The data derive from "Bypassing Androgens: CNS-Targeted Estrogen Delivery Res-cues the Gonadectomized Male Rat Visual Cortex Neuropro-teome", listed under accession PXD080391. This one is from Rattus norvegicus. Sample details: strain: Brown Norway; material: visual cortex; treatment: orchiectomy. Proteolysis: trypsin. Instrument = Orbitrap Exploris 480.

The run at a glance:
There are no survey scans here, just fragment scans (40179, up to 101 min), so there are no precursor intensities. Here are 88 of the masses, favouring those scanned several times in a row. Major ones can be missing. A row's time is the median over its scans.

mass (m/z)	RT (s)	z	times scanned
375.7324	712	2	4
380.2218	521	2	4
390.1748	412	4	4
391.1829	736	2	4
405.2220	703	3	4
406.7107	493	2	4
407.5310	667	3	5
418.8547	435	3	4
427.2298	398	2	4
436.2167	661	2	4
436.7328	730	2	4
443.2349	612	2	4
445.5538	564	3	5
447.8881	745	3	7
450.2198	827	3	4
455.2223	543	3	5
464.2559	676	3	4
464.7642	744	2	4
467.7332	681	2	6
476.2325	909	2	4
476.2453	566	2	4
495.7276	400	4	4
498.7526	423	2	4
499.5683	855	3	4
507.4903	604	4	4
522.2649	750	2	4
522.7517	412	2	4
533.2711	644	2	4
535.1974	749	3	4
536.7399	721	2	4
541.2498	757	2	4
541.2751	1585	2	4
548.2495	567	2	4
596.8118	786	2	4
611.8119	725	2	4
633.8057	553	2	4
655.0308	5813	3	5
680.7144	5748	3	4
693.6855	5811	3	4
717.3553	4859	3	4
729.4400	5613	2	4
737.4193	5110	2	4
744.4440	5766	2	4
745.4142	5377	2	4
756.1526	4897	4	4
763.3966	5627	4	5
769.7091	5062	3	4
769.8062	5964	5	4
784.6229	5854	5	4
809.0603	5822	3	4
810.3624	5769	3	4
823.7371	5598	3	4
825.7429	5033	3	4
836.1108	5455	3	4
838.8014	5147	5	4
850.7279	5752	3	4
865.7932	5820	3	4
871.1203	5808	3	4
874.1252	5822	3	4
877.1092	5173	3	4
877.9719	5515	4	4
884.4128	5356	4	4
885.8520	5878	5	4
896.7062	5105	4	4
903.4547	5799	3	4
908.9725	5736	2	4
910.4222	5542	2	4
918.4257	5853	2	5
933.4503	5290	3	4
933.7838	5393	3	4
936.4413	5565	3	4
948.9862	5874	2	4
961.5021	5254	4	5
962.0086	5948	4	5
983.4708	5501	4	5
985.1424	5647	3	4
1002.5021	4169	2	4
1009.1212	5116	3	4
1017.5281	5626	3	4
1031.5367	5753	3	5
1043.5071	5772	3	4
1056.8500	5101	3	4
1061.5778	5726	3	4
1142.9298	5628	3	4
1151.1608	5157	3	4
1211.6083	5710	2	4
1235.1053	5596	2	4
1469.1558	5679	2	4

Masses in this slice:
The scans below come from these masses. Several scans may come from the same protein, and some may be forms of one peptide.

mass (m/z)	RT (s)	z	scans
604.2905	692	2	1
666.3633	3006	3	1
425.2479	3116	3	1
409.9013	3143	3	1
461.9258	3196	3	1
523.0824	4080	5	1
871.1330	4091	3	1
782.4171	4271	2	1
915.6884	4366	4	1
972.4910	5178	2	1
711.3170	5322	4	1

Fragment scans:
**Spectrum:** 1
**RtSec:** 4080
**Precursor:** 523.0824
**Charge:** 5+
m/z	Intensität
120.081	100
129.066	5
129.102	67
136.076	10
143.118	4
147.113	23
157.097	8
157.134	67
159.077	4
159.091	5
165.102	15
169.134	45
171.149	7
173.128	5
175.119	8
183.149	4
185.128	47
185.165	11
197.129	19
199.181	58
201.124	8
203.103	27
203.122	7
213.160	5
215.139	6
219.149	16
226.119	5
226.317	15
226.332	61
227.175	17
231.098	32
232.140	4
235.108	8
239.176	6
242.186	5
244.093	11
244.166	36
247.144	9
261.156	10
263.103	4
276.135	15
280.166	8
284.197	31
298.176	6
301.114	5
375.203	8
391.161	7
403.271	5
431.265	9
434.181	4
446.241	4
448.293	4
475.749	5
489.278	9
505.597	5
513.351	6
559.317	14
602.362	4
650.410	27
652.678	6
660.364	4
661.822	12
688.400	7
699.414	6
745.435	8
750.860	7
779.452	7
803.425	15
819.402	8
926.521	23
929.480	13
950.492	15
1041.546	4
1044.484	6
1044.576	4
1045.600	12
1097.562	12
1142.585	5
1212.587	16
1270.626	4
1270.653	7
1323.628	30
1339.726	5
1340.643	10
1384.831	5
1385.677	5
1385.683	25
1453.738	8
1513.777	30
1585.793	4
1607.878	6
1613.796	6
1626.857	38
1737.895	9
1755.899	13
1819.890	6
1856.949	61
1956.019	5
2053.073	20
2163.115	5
Putative IDs:
#1 ALVFQPVTELKDQTDFEHRIPK | 99%
Assigned peaks: imm(F) 120.081 | y1-H2O 129.102 | y1 147.113 | a2 157.134 | internal-PV-CO 169.134 | internal-VT-CO 173.128 | b2 185.128 | internal-LV-CO 185.165 | internal-PV 197.129 | internal-VT 201.124 | internal-TE-CO 203.103 | internal-LV 213.160 | internal-VF-CO 219.149 | internal-QP 226.119 | internal-TE 231.098 | internal-DF-CO 235.108 | internal-LK 242.186 | internal-DQ 244.093 | y2 244.166 | internal-VF 247.144 | internal-DF 263.103 | internal-FQ 276.135 | internal-PVT-H2O 280.166 | b3 284.197 | internal-PVT 298.176 | internal-VFQ 375.203 | a4 403.271 | b4 431.265 | y4 513.351 | y5 650.410 | y16+++ 652.678 | y6 779.452 | y7 926.521 | y8 1041.546 | y9 1142.585 | y10 1270.653 | y11 1385.683 | y12 1513.777 | y13 1626.857 | y14-H2O 1737.895 | y14 1755.899 | y15 1856.949 | y16 1956.019 | y17 2053.073 | y18-H2O 2163.115

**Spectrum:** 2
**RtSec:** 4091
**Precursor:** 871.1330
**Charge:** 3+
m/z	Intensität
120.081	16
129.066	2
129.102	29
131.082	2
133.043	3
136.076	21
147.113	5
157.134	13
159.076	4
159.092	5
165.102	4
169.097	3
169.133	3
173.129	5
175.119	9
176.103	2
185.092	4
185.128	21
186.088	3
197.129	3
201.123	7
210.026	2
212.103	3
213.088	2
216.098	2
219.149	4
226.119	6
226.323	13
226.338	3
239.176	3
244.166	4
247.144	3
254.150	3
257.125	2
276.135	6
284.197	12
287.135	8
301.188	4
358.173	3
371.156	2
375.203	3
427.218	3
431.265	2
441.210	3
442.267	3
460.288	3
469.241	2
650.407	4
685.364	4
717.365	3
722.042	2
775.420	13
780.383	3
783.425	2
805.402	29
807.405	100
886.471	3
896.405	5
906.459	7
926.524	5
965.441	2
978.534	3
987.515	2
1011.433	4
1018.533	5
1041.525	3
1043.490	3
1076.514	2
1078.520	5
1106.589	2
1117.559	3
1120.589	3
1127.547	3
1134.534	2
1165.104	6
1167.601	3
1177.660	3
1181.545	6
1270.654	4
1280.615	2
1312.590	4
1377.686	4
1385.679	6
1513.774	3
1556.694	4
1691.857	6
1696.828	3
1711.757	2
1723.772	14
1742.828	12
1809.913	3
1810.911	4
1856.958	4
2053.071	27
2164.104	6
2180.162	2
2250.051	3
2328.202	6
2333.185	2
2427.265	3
The same neutral mass as scan 1, in a different charge state and at about the same time. The peaks in common include that scan's y2, y5, y7, y10, y11, y12, y15 and y17.
Putative IDs:
#1 ALVFQPVTELKDQTDFEHRIPK | 99%
Assigned peaks: imm(F) 120.081 | y1-H2O 129.102 | y1 147.113 | a2 157.134 | b2 185.128 | y2 244.166 | b3 284.197 | internal-VFQ 375.203 | internal-PVTE 427.218 | b4 431.265 | y5 650.407 | y7 926.524 | y17-NH3++ 1018.533 | y10 1270.654 | y11 1385.679 | y12 1513.774 | y15 1856.958 | y17 2053.071 | y18-NH3 2164.104 | y19 2328.202 | y20 2427.265

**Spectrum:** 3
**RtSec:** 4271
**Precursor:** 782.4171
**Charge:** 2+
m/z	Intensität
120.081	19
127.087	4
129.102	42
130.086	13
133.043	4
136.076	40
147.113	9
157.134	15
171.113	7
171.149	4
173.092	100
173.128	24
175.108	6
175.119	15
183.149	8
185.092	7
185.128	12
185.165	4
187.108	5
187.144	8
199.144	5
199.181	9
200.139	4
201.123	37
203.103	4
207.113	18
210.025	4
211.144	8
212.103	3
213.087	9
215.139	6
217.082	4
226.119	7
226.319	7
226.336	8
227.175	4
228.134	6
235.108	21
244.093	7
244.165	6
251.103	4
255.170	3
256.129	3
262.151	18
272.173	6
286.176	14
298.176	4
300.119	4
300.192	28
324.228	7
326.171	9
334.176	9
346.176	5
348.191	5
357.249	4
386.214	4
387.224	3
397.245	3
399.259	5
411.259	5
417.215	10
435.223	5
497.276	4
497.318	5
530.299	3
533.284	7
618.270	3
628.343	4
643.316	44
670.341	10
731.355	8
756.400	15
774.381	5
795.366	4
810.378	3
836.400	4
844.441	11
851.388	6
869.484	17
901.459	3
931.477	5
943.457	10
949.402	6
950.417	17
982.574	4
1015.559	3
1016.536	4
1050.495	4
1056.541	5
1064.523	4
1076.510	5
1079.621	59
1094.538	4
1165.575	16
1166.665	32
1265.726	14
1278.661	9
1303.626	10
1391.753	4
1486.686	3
Putative IDs:
#1 ALYSLGSKEDTILGP | 99%
Assigned peaks: imm(Y) 136.076 | a2 157.134 | y2 173.092 | b2 185.128 | y3 286.176 | b3 348.191 | y4 399.259 | b4-H2O 417.215 | b4 435.223 | b5-H2O 530.299 | b10 1064.523 | b11 1165.575 | b12 1278.661 | b13 1391.753
Probably mixed in: SIVVSPILIPENQR [z=2] - y1 175.119 | b2 201.123 | b3 300.192 | y5 643.316 | y6 756.400 | y7 869.484 | y8 982.574 | y9 1079.621 | y11 1265.726

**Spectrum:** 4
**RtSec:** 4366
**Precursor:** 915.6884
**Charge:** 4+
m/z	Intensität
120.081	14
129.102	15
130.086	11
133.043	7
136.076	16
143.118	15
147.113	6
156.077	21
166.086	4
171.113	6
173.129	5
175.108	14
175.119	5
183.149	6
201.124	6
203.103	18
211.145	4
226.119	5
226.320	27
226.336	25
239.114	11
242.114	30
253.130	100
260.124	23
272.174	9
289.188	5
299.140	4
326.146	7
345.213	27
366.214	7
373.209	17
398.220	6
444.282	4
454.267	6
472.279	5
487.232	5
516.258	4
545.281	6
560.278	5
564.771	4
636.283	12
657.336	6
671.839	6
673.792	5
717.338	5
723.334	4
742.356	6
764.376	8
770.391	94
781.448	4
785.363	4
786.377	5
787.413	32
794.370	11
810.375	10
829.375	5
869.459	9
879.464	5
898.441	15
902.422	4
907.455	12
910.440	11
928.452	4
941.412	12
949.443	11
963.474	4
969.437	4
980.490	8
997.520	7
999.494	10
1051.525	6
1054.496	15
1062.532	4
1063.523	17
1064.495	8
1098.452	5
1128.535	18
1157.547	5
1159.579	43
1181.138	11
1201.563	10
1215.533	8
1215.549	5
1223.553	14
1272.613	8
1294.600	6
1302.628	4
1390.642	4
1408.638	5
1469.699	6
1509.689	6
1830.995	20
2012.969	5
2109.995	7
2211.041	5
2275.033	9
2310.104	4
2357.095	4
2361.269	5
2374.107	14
Putative IDs:
#1 THSPQTSAMLFTVDNEAGKITC(cam)LC(cam)QVPQNAANR | 90%
Assigned peaks: imm(F) 120.081 | imm(C(cam)) 133.043 | y1 175.119 | b2 239.114 | internal-TSA-H2O 242.114 | internal-TSA 260.124 | b3 326.146 | y5 545.281 | y7 770.391 | b8 810.375 | y8 869.459 | b9 941.412 | y9-NH3 980.490 | y9 997.520 | b10 1054.496 | y19-H2O++ 1063.523 | y10 1157.547 | b11 1201.563 | y18-NH3 2012.969

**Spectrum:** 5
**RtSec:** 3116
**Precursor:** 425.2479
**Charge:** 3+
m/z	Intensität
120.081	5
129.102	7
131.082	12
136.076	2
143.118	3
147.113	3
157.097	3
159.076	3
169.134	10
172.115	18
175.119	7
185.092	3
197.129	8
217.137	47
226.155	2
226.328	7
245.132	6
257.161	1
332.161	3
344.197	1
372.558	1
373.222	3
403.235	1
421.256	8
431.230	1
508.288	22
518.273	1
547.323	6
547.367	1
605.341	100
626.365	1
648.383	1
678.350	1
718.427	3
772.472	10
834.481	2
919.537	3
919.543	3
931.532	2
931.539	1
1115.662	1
Putative IDs:
#1 SAPVFPKPFGVK | 90%
Assigned peaks: imm(F) 120.081 | y1-H2O 129.102 | a2 131.082 | y1 147.113 | b2 159.076 | y10+++ 372.558 | y5 547.323 | y7 772.472 | y8 919.543 | y10 1115.662

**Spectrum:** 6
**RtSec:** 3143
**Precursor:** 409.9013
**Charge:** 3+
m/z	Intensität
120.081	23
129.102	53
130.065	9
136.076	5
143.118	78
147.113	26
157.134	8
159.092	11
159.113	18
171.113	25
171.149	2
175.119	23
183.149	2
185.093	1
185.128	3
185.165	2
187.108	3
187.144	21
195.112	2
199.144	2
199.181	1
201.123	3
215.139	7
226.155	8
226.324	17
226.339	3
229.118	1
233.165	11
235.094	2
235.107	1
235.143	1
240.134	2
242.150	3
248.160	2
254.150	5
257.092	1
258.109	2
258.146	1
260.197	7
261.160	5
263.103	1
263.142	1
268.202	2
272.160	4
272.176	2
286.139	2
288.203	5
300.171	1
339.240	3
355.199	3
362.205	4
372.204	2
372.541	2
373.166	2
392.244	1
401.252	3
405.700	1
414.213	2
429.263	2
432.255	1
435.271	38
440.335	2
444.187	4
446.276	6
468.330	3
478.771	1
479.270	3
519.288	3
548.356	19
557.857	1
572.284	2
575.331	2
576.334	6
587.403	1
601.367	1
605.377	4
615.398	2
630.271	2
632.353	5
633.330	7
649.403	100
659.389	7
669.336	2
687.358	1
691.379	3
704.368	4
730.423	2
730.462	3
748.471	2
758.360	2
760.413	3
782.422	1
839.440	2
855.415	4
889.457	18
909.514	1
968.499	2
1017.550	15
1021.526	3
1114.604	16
Putative IDs:
#1 IPKEQWWLK | 99%
Assigned peaks: y1-H2O 129.102 | y1 147.113 | imm(W) 159.092 | a2 183.149 | y2 260.197 | b3 339.240 | y8+++ 372.204 | y8+++ M+1 372.541 | y3 446.276 | y4 632.353 | y5 760.413 | b6 782.422 | y6 889.457 | b7 968.499 | y7 1017.550 | y8 1114.604

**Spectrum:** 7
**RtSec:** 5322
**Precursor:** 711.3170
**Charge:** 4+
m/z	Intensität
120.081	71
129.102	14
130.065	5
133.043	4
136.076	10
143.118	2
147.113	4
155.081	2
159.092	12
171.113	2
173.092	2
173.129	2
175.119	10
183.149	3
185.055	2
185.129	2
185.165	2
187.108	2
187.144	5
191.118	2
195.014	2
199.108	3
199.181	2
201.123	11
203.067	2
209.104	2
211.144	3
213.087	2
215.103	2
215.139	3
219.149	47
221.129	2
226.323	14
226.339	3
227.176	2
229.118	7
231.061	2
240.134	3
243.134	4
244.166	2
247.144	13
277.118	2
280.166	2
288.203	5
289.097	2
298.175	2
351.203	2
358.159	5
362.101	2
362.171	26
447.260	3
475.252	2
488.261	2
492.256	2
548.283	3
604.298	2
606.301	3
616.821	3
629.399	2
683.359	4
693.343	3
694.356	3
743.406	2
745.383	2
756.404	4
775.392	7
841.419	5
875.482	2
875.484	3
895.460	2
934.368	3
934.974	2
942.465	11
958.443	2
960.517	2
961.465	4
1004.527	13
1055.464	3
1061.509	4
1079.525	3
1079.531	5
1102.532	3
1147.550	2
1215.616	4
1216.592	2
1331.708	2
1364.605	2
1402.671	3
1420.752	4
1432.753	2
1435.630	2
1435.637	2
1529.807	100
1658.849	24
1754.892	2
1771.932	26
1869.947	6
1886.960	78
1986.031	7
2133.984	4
Putative IDs:
#1 AFFHGGDSDSTATIAGC(cam)WWGVMHGFK | 90%
Assigned peaks: imm(F) 120.081 | y1-H2O 129.102 | imm(C(cam)) 133.043 | y1 147.113 | imm(W) 159.092 | a2 191.118 | y3 351.203 | y4 488.261 | y7 775.392 | b9 934.368 | y8 961.465 | y9 1147.550 | y11 1364.605 | y12 1435.637

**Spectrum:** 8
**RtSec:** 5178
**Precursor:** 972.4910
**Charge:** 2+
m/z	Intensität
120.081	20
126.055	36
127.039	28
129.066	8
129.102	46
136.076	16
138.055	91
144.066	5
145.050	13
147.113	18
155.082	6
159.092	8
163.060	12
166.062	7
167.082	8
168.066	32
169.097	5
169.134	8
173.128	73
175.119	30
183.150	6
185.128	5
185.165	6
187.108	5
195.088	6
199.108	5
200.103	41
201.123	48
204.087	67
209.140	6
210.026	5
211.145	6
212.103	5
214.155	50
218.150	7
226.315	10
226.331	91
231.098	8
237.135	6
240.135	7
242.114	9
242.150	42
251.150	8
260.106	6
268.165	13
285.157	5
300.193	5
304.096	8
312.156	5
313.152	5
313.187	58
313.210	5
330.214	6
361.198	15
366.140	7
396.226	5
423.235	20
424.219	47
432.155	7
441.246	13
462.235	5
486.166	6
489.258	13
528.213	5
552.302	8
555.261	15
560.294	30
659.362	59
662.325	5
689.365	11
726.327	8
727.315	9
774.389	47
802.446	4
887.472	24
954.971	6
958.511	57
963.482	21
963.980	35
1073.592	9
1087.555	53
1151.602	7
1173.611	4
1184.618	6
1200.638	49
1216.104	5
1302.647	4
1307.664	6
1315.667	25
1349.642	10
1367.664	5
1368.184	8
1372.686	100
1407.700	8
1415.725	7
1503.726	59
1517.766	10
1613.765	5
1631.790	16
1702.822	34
Putative IDs:
#1 QLAQMGDLEAIDVAQWR | 90%
Assigned peaks: imm(W) 159.092 | y1 175.119 | internal-LA 185.128 | internal-AQ 200.103 | a2 214.155 | b2 242.150 | internal-QM 260.106 | internal-MGD 304.096 | b3 313.187 | y2 361.198 | b4-H2O 423.235 | b4-NH3 424.219 | internal-QMGD 432.155 | b4 441.246 | y3 489.258 | b5-NH3 555.261 | y4 560.294 | y5 659.362 | b7-H2O 726.327 | b7-NH3 727.315 | y6 774.389 | y7 887.472 | y8 958.511 | parent-H2O++ 963.482 | parent-NH3++ 963.980 | y9 1087.555 | y10 1200.638 | y11 1315.667 | b13-NH3 1367.664 | y12 1372.686 | y13 1503.726 | y14-H2O 1613.765 | y14 1631.790 | y15 1702.822

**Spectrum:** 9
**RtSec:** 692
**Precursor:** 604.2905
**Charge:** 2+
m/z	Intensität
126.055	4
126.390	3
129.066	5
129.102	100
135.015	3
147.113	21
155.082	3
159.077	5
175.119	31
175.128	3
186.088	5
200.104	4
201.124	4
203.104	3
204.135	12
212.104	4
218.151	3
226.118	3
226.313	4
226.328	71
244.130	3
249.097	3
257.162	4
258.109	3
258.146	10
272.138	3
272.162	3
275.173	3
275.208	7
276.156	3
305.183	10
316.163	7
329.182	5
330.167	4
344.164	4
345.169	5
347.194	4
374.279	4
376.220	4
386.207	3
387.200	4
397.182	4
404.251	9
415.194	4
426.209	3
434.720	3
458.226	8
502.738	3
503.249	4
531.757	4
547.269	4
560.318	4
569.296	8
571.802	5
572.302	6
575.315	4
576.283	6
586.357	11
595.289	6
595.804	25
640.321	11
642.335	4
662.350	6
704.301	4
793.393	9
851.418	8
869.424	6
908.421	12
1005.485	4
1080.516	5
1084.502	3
Putative IDs:
#1 GGGKDMSAQATGK | 99%
Assigned peaks: y1-H2O 129.102 | y1 147.113 | y2 204.135 | y3 305.183 | y4 376.220 | a5 387.200 | b5-H2O 397.182 | b5 415.194 | y11++ 547.269 | y6 575.315 | parent-H2O++ 595.289 | y7 662.350 | b8 704.301 | y8 793.393 | y9 908.421

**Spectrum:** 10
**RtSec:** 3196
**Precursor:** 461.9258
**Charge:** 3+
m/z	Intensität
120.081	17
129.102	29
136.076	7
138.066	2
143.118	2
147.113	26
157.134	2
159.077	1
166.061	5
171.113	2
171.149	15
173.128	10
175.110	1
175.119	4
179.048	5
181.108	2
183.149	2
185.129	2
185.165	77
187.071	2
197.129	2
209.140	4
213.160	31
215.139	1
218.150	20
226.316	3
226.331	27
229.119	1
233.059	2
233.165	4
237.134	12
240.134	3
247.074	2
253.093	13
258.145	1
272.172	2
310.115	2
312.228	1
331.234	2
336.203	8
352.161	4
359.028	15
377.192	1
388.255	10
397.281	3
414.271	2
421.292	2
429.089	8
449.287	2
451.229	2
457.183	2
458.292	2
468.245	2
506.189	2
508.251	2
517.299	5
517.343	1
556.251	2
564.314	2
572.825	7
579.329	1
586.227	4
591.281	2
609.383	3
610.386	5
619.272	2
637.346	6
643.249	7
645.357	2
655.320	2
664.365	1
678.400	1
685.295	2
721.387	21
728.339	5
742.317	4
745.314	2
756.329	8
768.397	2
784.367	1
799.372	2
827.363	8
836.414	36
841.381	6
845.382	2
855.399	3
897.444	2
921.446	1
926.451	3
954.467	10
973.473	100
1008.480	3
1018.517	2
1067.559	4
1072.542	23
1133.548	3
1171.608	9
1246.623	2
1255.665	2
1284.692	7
Putative IDs:
#1 VLVVHDGFEGLAK | 99%
Assigned peaks: imm(F) 120.081 | y1-H2O 129.102 | internal-GL-CO 143.118 | y1 147.113 | internal-LA-CO 157.134 | internal-EG-CO 159.077 | internal-GL 171.113 | internal-LA 185.129 | a2 185.165 | internal-EG 187.071 | internal-VH-CO 209.140 | b2 213.160 | y2 218.150 | internal-VH 237.134 | internal-HD 253.093 | internal-HDG 310.115 | b3 312.228 | y3 331.234 | internal-VVH 336.203 | internal-VHD 352.161 | y4 388.255 | internal-LVVH 449.287 | internal-VVHD 451.229 | internal-HDGF 457.183 | y5 517.299 | y6 664.365 | y7 721.387 | y8 836.414 | y9 973.473 | y10 1072.542 | y11 1171.608 | y12 1284.692

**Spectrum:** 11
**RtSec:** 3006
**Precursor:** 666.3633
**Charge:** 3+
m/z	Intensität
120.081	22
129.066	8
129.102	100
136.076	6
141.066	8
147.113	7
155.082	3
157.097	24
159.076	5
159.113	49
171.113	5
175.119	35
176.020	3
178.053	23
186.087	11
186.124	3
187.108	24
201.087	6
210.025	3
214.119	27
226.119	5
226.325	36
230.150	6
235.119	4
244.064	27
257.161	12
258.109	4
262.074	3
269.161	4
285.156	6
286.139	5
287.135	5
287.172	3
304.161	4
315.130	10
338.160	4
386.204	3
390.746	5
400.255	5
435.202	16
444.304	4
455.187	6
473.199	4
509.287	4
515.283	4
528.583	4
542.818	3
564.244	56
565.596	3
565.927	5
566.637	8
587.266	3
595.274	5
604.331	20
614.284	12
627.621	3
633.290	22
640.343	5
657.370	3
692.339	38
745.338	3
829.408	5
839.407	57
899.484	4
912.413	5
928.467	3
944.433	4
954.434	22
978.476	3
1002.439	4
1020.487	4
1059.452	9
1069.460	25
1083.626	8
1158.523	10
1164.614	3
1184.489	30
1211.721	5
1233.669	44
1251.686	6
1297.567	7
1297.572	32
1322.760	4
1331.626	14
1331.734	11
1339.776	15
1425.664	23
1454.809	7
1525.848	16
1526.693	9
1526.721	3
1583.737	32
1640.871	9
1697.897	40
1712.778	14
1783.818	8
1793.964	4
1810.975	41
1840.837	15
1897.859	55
Putative IDs:
#1 SVLGDADQKGSLVAPDRLR | 99%
Assigned peaks: a2 159.113 | y1 175.119 | b2 187.108 | internal-LGD 286.139 | internal-ADQ 315.130 | y3 444.304 | y16+++ 566.637 | y17+++ 604.331 | y10 1083.626 | y11 1211.721 | y12-NH3 1322.760 | y12 1339.776 | y13 1454.809 | y14 1525.848 | y15 1640.871 | y16 1697.897 | y17-NH3 1793.964 | y17 1810.975
Probably mixed in: VGGAEGTKLDDDFKEMER [z=3] - b2 157.097 | b3 214.119 | b4 285.156 | y2 304.161 | y3 435.202 | y4 564.244 | y5 692.339 | y6 839.407 | b10 928.467 | y7 954.434 | y8 1069.460 | b12 1158.523 | y9 1184.489 | y10 1297.572 | y11 1425.664 | y12 1526.721 | y13 1583.737 | y14 1712.778 | y15 1783.818 | y16 1840.837 | y17 1897.859

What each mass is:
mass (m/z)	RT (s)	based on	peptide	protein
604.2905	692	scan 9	GGGKDMSAQATGK	Aars1
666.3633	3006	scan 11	SVLGDADQKGSLVAPDRLR	Aars1
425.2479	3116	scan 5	SAPVFPKPFGVK	Adprh
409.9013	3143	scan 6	IPKEQWWLK	Pfkm
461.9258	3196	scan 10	VLVVHDGFEGLAK	Pfkm
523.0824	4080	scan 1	ALVFQPVTELKDQTDFEHRIPK	Pfkm
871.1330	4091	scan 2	ALVFQPVTELKDQTDFEHRIPK	Pfkm
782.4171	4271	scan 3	ALYSLGSKEDTILGP	Adprh
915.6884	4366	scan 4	THSPQTSAMLFTVDNEAGKITC(cam)LC(cam)QVPQNAANR	Aars1
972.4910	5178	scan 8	QLAQMGDLEAIDVAQWR	Adprh
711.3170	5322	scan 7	AFFHGGDSDSTATIAGC(cam)WWGVMHGFK	Adprh

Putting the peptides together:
- Scans 1, 2, 6 and 10: 3 peptides of ATP-dependent 6-phosphofructokinase (Pfkm, A0A0G2KBC7). These scans cover residues 504-516 and 788-815 of its 851 residues.
- Scans 3, 5, 7 and 8: 4 peptides of ADP-ribosylhydrolase ARH1 (Adprh, Q02589). These scans cover residues 41-57, 246-257, 301-326 and 348-362 of its 362 residues.
- Scans 4, 9 and 11: 3 peptides of Alanine--tRNA ligase, cytoplasmic (Aars1, P50475). These scans cover residues 617-635, 880-912 and 931-943 of its 968 residues.